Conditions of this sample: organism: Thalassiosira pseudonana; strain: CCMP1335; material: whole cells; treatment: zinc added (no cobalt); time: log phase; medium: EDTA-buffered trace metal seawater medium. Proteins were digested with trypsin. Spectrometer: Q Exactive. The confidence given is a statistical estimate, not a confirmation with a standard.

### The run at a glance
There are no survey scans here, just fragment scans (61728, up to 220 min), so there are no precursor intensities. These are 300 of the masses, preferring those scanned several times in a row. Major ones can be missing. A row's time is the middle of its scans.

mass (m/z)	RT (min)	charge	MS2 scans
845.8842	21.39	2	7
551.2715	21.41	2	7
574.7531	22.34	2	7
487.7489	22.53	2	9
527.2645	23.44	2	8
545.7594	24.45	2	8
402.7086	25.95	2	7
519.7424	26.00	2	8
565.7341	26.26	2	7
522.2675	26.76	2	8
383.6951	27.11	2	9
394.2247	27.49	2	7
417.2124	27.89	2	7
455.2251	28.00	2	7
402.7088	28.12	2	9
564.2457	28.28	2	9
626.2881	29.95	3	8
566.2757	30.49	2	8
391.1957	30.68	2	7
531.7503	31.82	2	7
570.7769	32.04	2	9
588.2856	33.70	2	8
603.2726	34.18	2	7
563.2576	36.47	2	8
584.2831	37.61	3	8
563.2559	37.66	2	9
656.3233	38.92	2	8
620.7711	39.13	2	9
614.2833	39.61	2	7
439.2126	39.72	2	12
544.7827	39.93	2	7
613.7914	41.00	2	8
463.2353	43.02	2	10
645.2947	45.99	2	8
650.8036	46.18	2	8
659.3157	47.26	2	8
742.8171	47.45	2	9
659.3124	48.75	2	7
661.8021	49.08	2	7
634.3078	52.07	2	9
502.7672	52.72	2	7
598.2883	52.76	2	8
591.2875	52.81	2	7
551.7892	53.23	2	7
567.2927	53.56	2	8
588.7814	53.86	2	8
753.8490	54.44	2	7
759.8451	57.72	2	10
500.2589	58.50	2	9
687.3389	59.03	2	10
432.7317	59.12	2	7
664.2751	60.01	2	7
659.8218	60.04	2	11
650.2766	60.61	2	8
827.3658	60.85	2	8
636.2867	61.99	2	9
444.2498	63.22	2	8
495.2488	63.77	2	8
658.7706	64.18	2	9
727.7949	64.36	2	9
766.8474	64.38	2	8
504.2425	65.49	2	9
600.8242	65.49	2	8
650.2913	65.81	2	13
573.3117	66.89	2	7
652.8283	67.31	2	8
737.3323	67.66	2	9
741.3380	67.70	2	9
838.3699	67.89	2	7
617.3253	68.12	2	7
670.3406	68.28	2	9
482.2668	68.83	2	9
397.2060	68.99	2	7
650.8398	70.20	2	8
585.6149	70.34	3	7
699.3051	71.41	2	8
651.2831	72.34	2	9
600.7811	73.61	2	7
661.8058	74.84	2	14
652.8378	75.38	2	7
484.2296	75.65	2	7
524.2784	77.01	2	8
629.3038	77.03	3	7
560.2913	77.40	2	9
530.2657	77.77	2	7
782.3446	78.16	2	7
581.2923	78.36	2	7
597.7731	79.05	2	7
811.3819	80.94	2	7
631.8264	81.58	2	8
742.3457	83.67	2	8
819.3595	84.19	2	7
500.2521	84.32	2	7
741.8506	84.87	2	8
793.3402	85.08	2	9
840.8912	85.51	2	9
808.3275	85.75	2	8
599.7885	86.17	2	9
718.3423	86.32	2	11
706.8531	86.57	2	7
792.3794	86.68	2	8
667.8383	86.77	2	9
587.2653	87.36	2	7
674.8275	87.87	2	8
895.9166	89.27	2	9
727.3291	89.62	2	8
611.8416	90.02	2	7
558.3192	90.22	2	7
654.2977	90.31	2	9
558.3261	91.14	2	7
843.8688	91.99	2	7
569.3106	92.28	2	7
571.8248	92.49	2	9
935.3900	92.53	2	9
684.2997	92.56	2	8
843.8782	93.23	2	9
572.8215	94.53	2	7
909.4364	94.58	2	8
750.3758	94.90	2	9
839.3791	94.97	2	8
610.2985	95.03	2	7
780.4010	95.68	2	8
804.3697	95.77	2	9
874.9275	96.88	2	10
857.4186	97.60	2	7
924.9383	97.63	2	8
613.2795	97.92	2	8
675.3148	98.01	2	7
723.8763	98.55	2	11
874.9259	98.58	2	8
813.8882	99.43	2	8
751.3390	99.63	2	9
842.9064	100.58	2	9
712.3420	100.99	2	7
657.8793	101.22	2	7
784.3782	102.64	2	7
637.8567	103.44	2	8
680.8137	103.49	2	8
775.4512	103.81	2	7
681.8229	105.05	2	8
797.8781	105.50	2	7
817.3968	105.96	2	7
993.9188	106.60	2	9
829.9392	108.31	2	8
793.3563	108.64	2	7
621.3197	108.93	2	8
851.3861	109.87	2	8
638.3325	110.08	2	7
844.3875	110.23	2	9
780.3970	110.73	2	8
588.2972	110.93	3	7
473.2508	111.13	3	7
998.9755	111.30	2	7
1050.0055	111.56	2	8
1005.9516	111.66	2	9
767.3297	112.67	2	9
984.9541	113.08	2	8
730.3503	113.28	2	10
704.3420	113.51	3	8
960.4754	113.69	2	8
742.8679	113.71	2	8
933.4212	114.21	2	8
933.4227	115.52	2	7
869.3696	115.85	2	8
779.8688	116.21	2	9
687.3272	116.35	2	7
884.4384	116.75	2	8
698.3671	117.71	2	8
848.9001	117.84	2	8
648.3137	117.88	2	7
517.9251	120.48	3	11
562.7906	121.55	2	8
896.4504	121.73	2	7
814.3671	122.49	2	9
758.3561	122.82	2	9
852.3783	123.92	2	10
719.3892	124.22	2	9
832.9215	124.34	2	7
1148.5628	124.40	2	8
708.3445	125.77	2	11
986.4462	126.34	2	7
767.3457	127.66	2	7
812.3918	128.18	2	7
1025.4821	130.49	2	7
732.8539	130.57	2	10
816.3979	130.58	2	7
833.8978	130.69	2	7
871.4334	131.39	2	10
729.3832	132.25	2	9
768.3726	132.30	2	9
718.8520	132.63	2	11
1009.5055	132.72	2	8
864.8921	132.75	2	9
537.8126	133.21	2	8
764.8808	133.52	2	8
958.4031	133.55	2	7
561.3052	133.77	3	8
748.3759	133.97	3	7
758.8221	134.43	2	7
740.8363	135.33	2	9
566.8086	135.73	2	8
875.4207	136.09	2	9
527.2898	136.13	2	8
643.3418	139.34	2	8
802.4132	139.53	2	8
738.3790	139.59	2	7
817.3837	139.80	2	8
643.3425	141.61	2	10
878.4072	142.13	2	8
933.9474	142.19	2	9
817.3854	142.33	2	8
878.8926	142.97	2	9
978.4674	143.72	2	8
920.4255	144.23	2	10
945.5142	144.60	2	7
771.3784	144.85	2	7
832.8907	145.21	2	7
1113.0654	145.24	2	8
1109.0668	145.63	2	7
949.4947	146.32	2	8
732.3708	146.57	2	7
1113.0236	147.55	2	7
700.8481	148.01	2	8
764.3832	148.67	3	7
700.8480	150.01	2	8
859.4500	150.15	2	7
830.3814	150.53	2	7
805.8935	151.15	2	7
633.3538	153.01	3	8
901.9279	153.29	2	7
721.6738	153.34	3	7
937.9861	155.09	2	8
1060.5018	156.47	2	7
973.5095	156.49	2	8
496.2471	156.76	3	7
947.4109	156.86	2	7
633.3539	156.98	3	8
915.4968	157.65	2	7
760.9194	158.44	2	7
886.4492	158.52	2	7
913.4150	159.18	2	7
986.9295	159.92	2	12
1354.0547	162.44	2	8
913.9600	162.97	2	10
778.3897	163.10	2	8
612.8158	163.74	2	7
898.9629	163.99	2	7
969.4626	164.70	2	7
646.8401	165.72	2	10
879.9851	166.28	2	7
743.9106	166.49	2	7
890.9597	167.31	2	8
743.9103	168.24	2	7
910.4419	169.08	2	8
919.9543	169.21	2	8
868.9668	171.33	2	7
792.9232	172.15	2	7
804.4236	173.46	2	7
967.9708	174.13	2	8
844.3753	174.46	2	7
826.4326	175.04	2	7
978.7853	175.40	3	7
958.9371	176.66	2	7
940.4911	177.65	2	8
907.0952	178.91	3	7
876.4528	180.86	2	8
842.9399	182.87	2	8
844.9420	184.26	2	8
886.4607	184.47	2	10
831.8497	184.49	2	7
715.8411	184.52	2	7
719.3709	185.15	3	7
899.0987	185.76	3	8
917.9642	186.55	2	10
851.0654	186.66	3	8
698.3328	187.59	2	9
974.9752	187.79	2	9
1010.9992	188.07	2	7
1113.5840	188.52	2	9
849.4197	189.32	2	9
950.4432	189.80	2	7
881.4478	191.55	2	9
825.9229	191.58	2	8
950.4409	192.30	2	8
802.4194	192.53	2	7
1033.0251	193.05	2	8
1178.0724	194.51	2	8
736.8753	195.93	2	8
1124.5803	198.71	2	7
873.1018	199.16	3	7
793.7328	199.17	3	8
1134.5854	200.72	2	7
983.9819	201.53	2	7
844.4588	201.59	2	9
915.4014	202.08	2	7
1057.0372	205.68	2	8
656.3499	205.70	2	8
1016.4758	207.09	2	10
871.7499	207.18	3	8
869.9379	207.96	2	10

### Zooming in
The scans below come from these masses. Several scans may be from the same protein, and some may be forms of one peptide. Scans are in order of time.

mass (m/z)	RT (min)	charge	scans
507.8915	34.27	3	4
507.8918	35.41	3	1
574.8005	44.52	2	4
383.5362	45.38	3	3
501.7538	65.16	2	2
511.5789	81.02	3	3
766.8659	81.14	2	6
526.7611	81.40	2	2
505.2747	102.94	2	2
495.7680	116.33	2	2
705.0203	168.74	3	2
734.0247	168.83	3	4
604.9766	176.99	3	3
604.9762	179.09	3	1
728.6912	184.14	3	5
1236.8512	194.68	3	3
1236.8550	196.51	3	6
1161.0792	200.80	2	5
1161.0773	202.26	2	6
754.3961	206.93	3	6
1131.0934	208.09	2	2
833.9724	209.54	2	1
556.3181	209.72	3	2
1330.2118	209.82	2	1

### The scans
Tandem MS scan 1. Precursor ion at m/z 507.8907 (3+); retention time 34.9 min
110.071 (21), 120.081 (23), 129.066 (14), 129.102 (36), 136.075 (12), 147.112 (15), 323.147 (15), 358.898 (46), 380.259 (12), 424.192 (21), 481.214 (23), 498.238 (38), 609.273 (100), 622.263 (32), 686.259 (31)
Peak labels: 110.071 imm. H, 129.102 y1-H2O, 147.112 y1, 323.147 b3, 424.192 b4, 481.214 b5, 609.273 b6, 622.263 y5-CH4SO, 686.259 y5
ID: HGQTGQVQNM[Oxidation]MM[Oxidation]K, possible, 40%; alternatively HGQTGQVQNM[Oxidation]M[Oxidation]MK, unlikely, 35%; alternatively HGQTGQVQNMM[Oxidation]M[Oxidation]K, unlikely, 25%
Too few site-determining ions to place the modification firmly.

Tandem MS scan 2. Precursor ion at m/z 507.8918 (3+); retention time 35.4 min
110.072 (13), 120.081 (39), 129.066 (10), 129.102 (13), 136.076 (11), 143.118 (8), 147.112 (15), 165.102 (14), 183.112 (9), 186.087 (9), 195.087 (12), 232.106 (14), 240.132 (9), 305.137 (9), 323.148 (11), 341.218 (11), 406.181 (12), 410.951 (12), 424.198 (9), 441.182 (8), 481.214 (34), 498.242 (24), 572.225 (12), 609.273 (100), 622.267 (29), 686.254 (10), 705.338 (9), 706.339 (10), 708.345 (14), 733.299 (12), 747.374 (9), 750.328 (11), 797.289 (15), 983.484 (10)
Peak labels: 110.072 imm. H, 129.102 y1-H2O, 147.112 y1, 186.087 internal GQ, 195.087 b2, 232.106 b5-H2O++, 305.137 b6++, 323.148 b3, 406.181 b4-H2O, 424.198 b4, 441.182 y3, 481.214 b5, 572.225 y4, 609.273 b6, 622.267 y5-CH4SO, 686.254 y5, 708.345 b7, 750.328 y6-CH4SO, 797.289 y6-NH3
ID: HGQTGQVQNMM[Oxidation]M[Oxidation]K, probable, 85%; alternatively HGQTGQVQNM[Oxidation]M[Oxidation]MK, unlikely, 5%; alternatively HGQTGQVQNM[Oxidation]MM[Oxidation]K, unlikely, 5%
Too few site-determining ions to place the modification firmly.

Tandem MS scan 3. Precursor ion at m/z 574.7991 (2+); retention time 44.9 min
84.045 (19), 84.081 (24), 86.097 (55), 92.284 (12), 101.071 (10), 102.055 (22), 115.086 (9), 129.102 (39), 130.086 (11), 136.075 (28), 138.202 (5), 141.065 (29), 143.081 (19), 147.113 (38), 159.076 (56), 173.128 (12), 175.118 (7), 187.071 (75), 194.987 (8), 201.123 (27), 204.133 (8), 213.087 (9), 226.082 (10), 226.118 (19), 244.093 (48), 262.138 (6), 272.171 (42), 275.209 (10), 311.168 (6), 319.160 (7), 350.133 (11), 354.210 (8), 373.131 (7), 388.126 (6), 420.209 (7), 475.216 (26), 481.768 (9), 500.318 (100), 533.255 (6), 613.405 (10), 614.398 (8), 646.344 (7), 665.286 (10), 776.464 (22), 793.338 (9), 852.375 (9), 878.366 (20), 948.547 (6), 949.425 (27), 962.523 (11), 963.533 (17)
Peak labels: 84.045 imm. E-H2O, 84.081 imm. K-NH3, 86.097 imm. L/I, 101.071 imm. Q, 102.055 imm. E, 129.102 y1-H2O, 130.086 y1-NH3, 136.075 imm. Y, 147.113 y1, 159.076 a2, 187.071 b2, 226.082 b3-H2O, 226.118 internal PQ, 244.093 b3, 275.209 y2, 350.133 internal GEY, 373.131 b4, 481.768 y8++, 500.318 y4, 613.405 y5, 776.464 y6, 962.523 y8
ID: GEGEYIPQKK, confident, 99%

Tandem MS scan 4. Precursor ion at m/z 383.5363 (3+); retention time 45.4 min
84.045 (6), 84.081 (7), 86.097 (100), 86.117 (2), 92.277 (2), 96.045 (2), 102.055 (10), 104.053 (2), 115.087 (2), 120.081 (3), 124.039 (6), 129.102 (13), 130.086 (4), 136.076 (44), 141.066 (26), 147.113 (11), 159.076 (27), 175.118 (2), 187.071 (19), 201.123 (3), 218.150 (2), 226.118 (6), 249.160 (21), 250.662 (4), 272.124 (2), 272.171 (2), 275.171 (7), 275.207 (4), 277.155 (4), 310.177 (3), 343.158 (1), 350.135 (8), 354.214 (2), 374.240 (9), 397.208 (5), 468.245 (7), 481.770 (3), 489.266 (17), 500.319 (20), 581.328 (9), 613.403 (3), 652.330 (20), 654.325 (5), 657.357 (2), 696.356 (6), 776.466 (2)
Same neutral mass as scan 3, in a different charge state and at about the same time. Recurring here: scan 3's b2, y1, y2, y4, y5, y6 and y8++.
Peak labels: 84.045 imm. E-H2O, 84.081 imm. K-NH3, 86.097 imm. L/I, 102.055 imm. E, 129.102 y1-H2O, 130.086 y1-NH3, 136.076 imm. Y, 147.113 y1, 159.076 a2, 187.071 b2, 226.118 internal PQ, 249.160 internal YI-CO, 250.662 y4++, 275.207 y2, 277.155 internal YI, 350.135 internal GEY, 354.214 internal PQK, 481.770 y8++, 500.319 y4, 613.403 y5, 776.466 y6
ID: GEGEYIPQKK, confident, 99%

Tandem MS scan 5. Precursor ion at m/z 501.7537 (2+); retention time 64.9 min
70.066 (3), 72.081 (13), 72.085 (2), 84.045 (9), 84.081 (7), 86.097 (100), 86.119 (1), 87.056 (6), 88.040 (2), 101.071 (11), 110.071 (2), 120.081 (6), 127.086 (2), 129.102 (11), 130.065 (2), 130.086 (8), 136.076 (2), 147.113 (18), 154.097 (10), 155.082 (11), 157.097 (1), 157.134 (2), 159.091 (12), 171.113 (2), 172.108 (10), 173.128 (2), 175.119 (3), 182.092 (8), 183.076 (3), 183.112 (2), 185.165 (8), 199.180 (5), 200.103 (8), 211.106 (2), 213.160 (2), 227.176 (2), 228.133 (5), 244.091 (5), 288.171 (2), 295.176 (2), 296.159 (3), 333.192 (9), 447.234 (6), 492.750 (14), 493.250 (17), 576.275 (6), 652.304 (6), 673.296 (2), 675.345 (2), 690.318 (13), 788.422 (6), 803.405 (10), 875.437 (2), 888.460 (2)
Peak labels: 84.045 imm. E-H2O, 84.081 imm. K-NH3, 86.097 imm. L/I, 87.056 imm. N, 101.071 a1, 129.102 y1-H2O, 130.086 y1-NH3, 147.113 y1, 159.091 imm. W, 172.108 a2, 182.092 b2-H2O, 183.076 b2-NH3, 200.103 b2, 228.133 internal LN, 244.091 internal NE, 295.176 b3-H2O, 296.159 b3-NH3, 333.192 y2, 447.234 y3, 492.750 precursor-H2O++, 493.250 precursor-H2O++ isotope, 576.275 y4, 652.304 b6-H2O, 673.296 y5-NH3, 690.318 y5, 803.405 y6
ID: QALNENWK, confident, 99%

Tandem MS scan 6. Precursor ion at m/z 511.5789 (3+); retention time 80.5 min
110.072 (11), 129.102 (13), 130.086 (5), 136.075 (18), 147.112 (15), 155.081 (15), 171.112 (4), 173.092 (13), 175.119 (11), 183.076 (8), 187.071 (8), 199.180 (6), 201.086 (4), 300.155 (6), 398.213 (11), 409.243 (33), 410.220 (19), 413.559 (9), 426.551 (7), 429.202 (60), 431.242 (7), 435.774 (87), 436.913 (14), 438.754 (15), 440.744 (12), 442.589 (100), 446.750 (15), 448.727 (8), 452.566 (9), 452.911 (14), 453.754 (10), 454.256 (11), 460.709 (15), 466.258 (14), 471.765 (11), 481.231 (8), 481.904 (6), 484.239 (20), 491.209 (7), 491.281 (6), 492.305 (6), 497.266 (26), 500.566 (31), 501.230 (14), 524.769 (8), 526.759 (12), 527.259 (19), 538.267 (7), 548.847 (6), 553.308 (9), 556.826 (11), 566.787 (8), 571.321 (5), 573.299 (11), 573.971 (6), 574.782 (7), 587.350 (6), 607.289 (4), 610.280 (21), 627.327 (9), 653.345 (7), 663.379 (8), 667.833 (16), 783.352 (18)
Peak labels: 110.072 imm. H, 129.102 y1-H2O, 130.086 y1-NH3, 136.075 imm. Y, 147.112 y1, 173.092 a2, 183.076 b2-H2O, 201.086 b2, 460.709 y8++, 610.280 y11++, 783.352 y7
ID: EALGEIHGAEESYK, probable, 90%

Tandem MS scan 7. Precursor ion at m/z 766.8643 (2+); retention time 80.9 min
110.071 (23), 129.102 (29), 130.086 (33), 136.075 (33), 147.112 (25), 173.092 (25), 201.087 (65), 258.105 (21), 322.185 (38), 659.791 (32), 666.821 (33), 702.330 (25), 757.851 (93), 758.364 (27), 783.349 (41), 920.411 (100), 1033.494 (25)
Same neutral mass as scan 6, at another charge and at about the same time. The peaks in common include that scan's b2, y1 and y7.
Peak labels: 110.071 imm. H, 129.102 y1-H2O, 130.086 y1-NH3, 136.075 imm. Y, 147.112 y1, 173.092 a2, 201.087 b2, 666.821 y12++, 702.330 y13++, 757.851 precursor-H2O++, 783.349 y7, 920.411 y8, 1033.494 y9
ID: EALGEIHGAEESYK, probable, 90%

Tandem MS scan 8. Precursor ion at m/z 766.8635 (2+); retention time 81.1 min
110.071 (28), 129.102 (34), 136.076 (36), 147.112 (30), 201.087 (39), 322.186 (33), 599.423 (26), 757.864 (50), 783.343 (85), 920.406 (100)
The same precursor as scan 7 and at about the same time. The peaks in common include scan 7's b2, y1, y7 and y8.
Peak labels: 110.071 imm. H, 129.102 y1-H2O, 136.076 imm. Y, 147.112 y1, 201.087 b2, 757.864 precursor-H2O++, 783.343 y7, 920.406 y8
ID: EALGEIHGAEESYK, probable, 90%

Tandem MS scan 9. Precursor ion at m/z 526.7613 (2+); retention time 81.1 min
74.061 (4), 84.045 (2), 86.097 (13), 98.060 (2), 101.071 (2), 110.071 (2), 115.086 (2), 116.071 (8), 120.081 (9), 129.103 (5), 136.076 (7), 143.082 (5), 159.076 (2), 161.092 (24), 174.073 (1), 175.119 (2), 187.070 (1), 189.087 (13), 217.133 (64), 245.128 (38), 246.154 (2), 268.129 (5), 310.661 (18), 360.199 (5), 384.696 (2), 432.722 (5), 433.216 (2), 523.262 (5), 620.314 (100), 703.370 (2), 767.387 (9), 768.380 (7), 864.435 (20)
Peak labels: 74.061 a1, 120.081 imm. F, 136.076 imm. Y, 161.092 a2, 175.119 y1, 189.087 b2, 217.133 internal PF-CO, 245.128 internal PF, 246.154 y2, 268.129 b3-H2O, 310.661 y6++, 360.199 y4, 432.722 y8++, 523.262 y5, 620.314 y6, 767.387 y7, 864.435 y8
ID: TSPFPYGGAR, confident, 99%

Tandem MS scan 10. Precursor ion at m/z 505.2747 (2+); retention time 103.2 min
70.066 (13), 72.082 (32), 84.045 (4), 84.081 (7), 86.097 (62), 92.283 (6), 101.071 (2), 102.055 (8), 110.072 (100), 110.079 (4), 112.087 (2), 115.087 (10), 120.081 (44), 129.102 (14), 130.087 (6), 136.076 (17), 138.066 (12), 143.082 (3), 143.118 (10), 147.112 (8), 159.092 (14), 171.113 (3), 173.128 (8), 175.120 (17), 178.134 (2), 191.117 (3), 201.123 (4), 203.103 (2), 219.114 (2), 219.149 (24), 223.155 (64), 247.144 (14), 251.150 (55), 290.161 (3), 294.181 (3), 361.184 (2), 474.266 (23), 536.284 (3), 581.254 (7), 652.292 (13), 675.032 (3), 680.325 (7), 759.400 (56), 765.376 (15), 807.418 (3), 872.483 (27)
Peak labels: 84.045 imm. E-H2O, 86.097 imm. L/I, 102.055 imm. E, 110.072 imm. H, 112.087 imm. R-NH3, 143.118 internal LG-CO, 171.113 internal LG, 175.120 y1, 223.155 a2, 251.150 b2, 290.161 b3-H2O, 361.184 y3, 474.266 y4, 536.284 b5, 759.400 y7, 872.483 y8
ID: HLGLDIGER, confident, 99%

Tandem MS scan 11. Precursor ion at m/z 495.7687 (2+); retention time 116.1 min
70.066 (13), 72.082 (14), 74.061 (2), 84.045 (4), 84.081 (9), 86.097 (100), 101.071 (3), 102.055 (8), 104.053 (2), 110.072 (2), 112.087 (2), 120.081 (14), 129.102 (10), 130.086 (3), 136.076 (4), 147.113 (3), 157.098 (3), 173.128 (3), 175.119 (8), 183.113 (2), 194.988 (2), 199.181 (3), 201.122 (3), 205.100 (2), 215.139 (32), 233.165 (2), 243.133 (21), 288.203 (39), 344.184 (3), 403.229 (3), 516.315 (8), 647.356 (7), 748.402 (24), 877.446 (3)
Peak labels: 74.061 imm. T, 84.045 imm. E-H2O, 86.097 imm. L/I, 102.055 imm. E, 104.053 imm. M, 112.087 imm. R-NH3, 175.119 y1, 215.139 a2, 243.133 b2, 288.203 y2, 344.184 b3, 403.229 y3, 516.315 y4, 647.356 y5, 748.402 y6, 877.446 y7
ID: LETMIDIR, confident, 98%

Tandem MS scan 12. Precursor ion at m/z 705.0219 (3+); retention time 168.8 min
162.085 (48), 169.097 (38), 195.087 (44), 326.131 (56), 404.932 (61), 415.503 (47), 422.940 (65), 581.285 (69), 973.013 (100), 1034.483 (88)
Peak labels: 195.087 b2, 326.131 b3, 581.285 b6, 1034.483 y10
ID: HGMAALLQEKPFNDVNGSGK, possible, 60%; alternatively none of these, possible, 40%

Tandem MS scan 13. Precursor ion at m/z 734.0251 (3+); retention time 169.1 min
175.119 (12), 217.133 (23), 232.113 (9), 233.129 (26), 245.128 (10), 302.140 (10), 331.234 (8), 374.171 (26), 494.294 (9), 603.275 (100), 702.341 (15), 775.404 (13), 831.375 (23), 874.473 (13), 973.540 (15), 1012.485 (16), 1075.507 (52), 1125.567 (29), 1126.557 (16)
Peak labels: 175.119 y1, 217.133 internal PF-CO, 233.129 a2, 245.128 internal PF, 302.140 y5++, 374.171 internal PFE, 603.275 y5, 702.341 y6, 831.375 y7, 1012.485 b9, 1075.507 y9, 1125.567 b10
ID: M[Oxidation]LDLGTHEVLPFEVPSEDR, probable, 90%

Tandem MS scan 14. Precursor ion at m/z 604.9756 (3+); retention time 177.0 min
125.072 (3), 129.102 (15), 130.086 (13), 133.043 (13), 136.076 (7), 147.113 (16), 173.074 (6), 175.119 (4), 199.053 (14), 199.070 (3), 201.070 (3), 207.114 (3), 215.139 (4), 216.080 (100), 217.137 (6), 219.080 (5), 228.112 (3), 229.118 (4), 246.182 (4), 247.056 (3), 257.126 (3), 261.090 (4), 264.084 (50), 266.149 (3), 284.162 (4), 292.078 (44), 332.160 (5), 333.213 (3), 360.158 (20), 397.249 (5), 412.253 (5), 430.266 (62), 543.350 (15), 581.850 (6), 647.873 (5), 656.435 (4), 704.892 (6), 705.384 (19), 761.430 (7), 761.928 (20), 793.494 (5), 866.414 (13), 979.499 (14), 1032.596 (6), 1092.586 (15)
Peak labels: 129.102 y1-H2O, 130.086 y1-NH3, 133.043 a1, 147.113 y1, 229.118 internal ID, 246.182 y2, 257.126 internal QQ, 264.084 a2, 266.149 internal PSV-H2O, 284.162 internal PSV, 292.078 b2, 333.213 y3, 360.158 internal MID, 397.249 y7++, 412.253 y4-H2O, 430.266 y4, 543.350 y5, 581.850 y10++, 656.435 y6, 761.430 y13++, 793.494 y7
ID: C[Carbamidomethyl]MIDMIQQHIIPSVK, confident, 99%

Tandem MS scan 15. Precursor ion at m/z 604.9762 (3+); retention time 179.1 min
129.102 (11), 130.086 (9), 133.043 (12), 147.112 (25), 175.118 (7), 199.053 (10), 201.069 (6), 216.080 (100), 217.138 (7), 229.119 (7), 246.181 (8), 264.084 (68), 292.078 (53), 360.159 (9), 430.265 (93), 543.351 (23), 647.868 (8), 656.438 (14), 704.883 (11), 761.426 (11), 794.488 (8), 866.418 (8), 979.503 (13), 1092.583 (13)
Same precursor as scan 14, but 2 min later. The peaks in common include scan 14's b2, y1, y2, y4, y5, y6 and y13++.
Peak labels: 129.102 y1-H2O, 130.086 y1-NH3, 133.043 a1, 147.112 y1, 229.119 internal ID, 246.181 y2, 264.084 a2, 292.078 b2, 360.159 internal MID, 430.265 y4, 543.351 y5, 656.438 y6, 704.883 y12++, 761.426 y13++
ID: C[Carbamidomethyl]MIDMIQQHIIPSVK, confident, 99%

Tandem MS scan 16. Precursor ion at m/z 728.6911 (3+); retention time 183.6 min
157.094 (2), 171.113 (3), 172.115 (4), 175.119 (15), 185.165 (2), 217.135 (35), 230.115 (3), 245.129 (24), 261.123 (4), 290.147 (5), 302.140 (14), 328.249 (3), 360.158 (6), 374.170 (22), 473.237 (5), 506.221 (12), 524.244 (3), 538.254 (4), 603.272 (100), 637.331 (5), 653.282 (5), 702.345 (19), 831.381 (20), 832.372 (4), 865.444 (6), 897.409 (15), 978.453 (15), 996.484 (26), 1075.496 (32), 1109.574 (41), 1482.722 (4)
Relative to scan 13, this peptide measures about 16.00 Da lighter. Shared peaks include scan 13's y1, y5, y5++, y6, y7 and y9. Moved by the same mass: scan 13's b9 to 996.484, b10 to 1109.574.
Peak labels: 171.113 internal LG, 175.119 y1, 217.135 a2, 245.129 b2, 290.147 y2, 302.140 y5++, 360.158 b3, 374.170 internal PFE, 473.237 b4, 506.221 y4, 538.254 y9++, 603.272 y5, 702.345 y6, 831.381 y7, 897.409 b8, 978.453 y8, 996.484 b9, 1075.496 y9, 1109.574 b10, 1482.722 b13
ID: MLDLGTHEVLPFEVPSEDR, confident, 99%

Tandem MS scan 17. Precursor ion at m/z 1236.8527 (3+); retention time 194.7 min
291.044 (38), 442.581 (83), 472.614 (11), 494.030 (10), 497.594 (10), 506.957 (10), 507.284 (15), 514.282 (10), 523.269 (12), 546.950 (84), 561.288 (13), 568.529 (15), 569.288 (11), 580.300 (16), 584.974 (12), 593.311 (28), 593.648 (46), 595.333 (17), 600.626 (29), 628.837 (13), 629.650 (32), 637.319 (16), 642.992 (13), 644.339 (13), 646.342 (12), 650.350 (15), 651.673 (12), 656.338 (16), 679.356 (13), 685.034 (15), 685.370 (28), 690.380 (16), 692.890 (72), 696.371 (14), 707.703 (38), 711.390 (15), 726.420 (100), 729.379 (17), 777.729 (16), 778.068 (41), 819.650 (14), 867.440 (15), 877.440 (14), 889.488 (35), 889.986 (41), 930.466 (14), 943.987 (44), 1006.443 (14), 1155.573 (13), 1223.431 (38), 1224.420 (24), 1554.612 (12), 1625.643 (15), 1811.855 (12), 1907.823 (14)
Peak labels: 1006.443 y7, 1223.431 b10, 1554.612 y11, 1625.643 y12
ID: GQEMC[Carbamidomethyl]DHYMAPPSLANPALAC[Carbamidomethyl]MQEIQDEC[Carbamidomethyl]WR, possible, 60%; alternatively none of these, possible, 40%

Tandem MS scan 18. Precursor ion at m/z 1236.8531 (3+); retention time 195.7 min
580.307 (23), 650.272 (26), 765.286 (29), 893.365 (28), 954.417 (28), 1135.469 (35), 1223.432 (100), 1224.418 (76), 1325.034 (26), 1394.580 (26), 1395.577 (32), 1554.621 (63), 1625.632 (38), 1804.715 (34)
Peak labels: 580.307 internal PPSLAN, 650.272 y4, 765.286 y5, 893.365 y6, 1135.469 y8, 1223.432 b10, 1394.580 y10, 1395.577 y10 isotope, 1554.621 y11, 1625.632 y12
ID: GQEMC[Carbamidomethyl]DHYMAPPSLANPALAC[Carbamidomethyl]MQEIQDEC[Carbamidomethyl]WR, probable, 90%

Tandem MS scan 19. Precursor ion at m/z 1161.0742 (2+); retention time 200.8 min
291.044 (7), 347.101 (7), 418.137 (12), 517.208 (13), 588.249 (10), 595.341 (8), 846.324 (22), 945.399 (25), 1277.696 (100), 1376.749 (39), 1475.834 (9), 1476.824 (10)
Peak labels: 347.101 internal C[Carbamidomethyl]DA, 418.137 internal C[Carbamidomethyl]DAA, 517.208 b5, 588.249 b6, 595.341 y5, 846.324 b8, 945.399 b9, 1277.696 y11, 1376.749 y12, 1475.834 y13
ID: AVC[Carbamidomethyl]DAAEEVVPANLWTLATYK, probable, 90%

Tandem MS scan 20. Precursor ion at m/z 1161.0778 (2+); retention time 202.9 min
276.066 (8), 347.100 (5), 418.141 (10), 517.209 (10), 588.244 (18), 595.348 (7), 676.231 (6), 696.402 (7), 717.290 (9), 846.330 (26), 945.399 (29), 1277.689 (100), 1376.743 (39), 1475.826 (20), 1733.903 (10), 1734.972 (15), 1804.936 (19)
Same precursor as scan 19, but 2 min later. Recurring here: scan 19's b5, b6, b8, b9, y5, y11, y12 and y13.
Peak labels: 276.066 internal C[Carbamidomethyl]D, 347.100 internal C[Carbamidomethyl]DA, 418.141 internal C[Carbamidomethyl]DAA, 517.209 b5, 588.244 b6, 595.348 y5, 696.402 y6, 717.290 b7, 846.330 b8, 945.399 b9, 1277.689 y11, 1376.743 y12, 1475.826 y13, 1733.903 y15, 1804.936 y16
ID: AVC[Carbamidomethyl]DAAEEVVPANLWTLATYK, probable, 90%

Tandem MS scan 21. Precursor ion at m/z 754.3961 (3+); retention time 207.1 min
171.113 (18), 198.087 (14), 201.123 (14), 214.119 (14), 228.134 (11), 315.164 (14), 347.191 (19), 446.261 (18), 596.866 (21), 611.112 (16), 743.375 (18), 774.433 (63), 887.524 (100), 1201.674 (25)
Peak labels: 171.113 b2, 201.123 internal TV, 214.119 internal NV, 228.134 b3, 315.164 b4, 347.191 y3, 446.261 y4, 774.433 y7, 887.524 y8, 1201.674 y11
ID: AVGSSQNVSMVNTVLNTIVAEK, probable, 90%

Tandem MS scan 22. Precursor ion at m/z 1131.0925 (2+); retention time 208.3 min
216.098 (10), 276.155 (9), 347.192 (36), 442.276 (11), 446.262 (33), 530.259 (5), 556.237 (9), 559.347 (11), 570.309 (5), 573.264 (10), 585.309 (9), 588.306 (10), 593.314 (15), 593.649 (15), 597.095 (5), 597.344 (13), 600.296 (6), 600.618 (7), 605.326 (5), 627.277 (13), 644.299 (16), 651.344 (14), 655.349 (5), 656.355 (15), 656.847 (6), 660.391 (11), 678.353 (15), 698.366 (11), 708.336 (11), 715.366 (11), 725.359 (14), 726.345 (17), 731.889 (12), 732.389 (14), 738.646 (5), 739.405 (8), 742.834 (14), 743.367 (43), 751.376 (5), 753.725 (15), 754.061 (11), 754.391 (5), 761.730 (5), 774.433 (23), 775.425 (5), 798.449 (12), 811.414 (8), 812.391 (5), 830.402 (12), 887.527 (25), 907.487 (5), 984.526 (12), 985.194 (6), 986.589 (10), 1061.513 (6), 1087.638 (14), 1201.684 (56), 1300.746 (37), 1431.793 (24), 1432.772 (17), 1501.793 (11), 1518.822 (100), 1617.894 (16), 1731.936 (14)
The same neutral mass as scan 21, at another charge. The peaks in common include scan 21's y3, y4, y7, y8 and y11.
Peak labels: 216.098 internal SQ, 276.155 y2, 347.192 y3, 446.262 y4, 530.259 b6, 559.347 y5, 627.277 b7-NH3, 644.299 b7, 660.391 y6, 725.359 b8-H2O, 726.345 b8-NH3, 743.367 b8, 774.433 y7, 812.391 b9-H2O, 830.402 b9, 887.527 y8, 986.589 y9, 1087.638 y10, 1201.684 y11, 1300.746 y12, 1431.793 y13, 1501.793 y14-NH3, 1518.822 y14, 1617.894 y15, 1731.936 y16
ID: AVGSSQNVSMVNTVLNTIVAEK, confident, 99%

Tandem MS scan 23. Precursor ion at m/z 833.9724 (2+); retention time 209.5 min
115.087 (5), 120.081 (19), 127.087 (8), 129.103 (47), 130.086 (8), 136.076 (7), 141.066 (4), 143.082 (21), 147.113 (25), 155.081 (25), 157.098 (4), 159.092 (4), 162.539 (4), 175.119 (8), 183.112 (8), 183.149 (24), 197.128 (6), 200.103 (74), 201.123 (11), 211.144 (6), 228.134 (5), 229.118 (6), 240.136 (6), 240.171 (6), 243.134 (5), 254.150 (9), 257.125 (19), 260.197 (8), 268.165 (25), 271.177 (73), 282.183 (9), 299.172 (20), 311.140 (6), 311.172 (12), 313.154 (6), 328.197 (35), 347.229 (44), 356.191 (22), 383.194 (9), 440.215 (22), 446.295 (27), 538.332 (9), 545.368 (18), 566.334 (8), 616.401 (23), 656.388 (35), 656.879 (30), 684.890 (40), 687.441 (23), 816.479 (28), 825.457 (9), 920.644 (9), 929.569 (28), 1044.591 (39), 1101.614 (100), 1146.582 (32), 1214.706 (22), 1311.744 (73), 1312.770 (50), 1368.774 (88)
Peak labels: 115.087 a2, 127.087 internal GP-CO, 129.103 y1-H2O, 130.086 y1-NH3, 143.082 b2, 147.113 y1, 155.081 internal GP, 157.098 internal GV, 183.112 internal SL-H2O, 183.149 internal PL-CO, 200.103 b3, 201.123 internal SL, 211.144 internal PL, 228.134 internal AGV, 229.118 internal DL, 243.134 internal LE, 254.150 internal VGP, 260.197 y2, 268.165 internal GPL, 271.177 a4, 299.172 b4, 311.172 internal GVGP, 328.197 a5, 347.229 y3, 356.191 b5, 383.194 internal PLGD, 446.295 y4, 538.332 a7, 545.368 y5, 566.334 b7, 616.401 y6, 656.388 y13++, 684.890 y14++, 687.441 y7, 816.479 y8, 825.457 precursor-NH3++, 929.569 y9, 1044.591 y10, 1101.614 y11, 1214.706 y12, 1311.744 y13, 1368.774 y14
ID: AAGVGPLGDLEAAVVSLK, confident, 99%

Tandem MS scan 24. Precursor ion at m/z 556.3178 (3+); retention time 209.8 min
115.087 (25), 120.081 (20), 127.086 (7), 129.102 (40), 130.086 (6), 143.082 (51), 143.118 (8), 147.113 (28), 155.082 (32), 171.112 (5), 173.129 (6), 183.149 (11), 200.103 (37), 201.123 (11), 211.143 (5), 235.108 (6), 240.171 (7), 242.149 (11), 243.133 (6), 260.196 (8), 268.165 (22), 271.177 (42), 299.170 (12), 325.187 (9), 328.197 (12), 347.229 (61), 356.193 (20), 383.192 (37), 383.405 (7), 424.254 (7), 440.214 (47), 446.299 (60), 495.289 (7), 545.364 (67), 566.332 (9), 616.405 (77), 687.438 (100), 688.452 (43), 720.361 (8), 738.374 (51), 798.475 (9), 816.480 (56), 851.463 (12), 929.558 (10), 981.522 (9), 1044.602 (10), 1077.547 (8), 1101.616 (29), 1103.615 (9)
Same neutral mass as scan 23, in a different charge state and at about the same time. Shared peaks include that scan's y4, y5, y6, y7, y8, y9, y10 and y11.
Peak labels: 115.087 a2, 127.086 internal GP-CO, 129.102 y1-H2O, 130.086 y1-NH3, 143.082 b2, 143.118 internal LG-CO, 147.113 y1, 155.082 internal GP, 171.112 internal LG, 173.129 internal SL-CO, 183.149 internal PL-CO, 200.103 b3, 201.123 internal SL, 211.143 internal PL, 242.149 internal AAV, 243.133 internal LE, 260.196 y2, 268.165 internal GPL, 271.177 a4, 299.170 b4, 325.187 internal GPLG, 328.197 a5, 347.229 y3, 356.193 b5, 383.192 internal PLGD, 446.299 y4, 545.364 y5, 566.332 b7, 616.405 y6, 687.438 y7, 720.361 b9-H2O, 738.374 b9, 798.475 y8-H2O, 816.480 y8, 851.463 b10, 929.558 y9, 1044.602 y10, 1101.616 y11
ID: AAGVGPLGDLEAAVVSLK, confident, 99%

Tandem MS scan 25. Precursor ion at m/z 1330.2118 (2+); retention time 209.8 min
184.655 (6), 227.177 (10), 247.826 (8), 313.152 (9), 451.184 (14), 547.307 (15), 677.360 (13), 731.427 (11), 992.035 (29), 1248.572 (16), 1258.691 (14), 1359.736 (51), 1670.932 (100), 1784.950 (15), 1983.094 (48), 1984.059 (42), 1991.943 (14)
Peak labels: 227.177 b2, 313.152 internal PTN, 451.184 internal FSES, 547.307 y5, 677.360 b6, 731.427 y7, 992.035 y19++, 1258.691 y12, 1359.736 y13, 1670.932 y16, 1784.950 y17, 1983.094 y19
ID: LIFSESPTNPTLTLADLDAISEIAK, probable, 90%

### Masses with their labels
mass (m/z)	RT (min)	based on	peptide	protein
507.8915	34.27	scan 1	HGQTGQVQNM[Oxidation]MM[Oxidation]K (site uncertain)	GLNN
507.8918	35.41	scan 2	HGQTGQVQNMM[Oxidation]M[Oxidation]K (site uncertain)	GLNN
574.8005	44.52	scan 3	GEGEYIPQKK	GLNN
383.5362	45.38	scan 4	GEGEYIPQKK	GLNN
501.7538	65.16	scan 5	QALNENWK	GLNN
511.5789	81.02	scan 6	EALGEIHGAEESYK	GLNN
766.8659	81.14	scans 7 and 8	EALGEIHGAEESYK	GLNN
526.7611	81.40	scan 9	TSPFPYGGAR	GLNN
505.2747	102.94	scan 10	HLGLDIGER	GLNN
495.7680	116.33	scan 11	LETMIDIR	GLNN
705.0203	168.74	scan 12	HGMAALLQEKPFNDVNGSGK (uncertain)	GLNN, if the peptide is right
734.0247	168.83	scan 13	M[Oxidation]LDLGTHEVLPFEVPSEDR	GLNN
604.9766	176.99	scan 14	C[Carbamidomethyl]MIDMIQQHIIPSVK	GLNN
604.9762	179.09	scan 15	C[Carbamidomethyl]MIDMIQQHIIPSVK	GLNN
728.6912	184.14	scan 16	MLDLGTHEVLPFEVPSEDR	GLNN
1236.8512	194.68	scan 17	GQEMC[Carbamidomethyl]DHYMAPPSLANPALAC[Carbamidomethyl]MQEIQDEC[Carbamidomethyl]WR (uncertain)	GLNN, if the peptide is right
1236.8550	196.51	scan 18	GQEMC[Carbamidomethyl]DHYMAPPSLANPALAC[Carbamidomethyl]MQEIQDEC[Carbamidomethyl]WR	GLNN
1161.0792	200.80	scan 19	AVC[Carbamidomethyl]DAAEEVVPANLWTLATYK	GLNN
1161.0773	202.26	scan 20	AVC[Carbamidomethyl]DAAEEVVPANLWTLATYK	GLNN
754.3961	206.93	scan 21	AVGSSQNVSMVNTVLNTIVAEK	GLNN
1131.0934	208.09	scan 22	AVGSSQNVSMVNTVLNTIVAEK	GLNN
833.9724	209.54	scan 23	AAGVGPLGDLEAAVVSLK	GLNN
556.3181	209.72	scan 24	AAGVGPLGDLEAAVVSLK	GLNN
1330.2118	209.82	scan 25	LIFSESPTNPTLTLADLDAISEIAK	CBL1

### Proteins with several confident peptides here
- Scans 1, 2, 3, 4, 5, 6, 7, 8, 9, 10, 11, 13, 14, 15, 16, 18, 19, 20, 21, 22, 23 and 24: 13 peptides of GS catalytic domain-containing protein (GLNN, B8CGK1, Thalassiosira pseudonana). These scans cover residues 8-20, 114-122, 163-193, 350-378, 381-390, 395-416, 436-443, 518-564 and 574-602 of its 624 residues. Scans 12 and 17 may belong here too.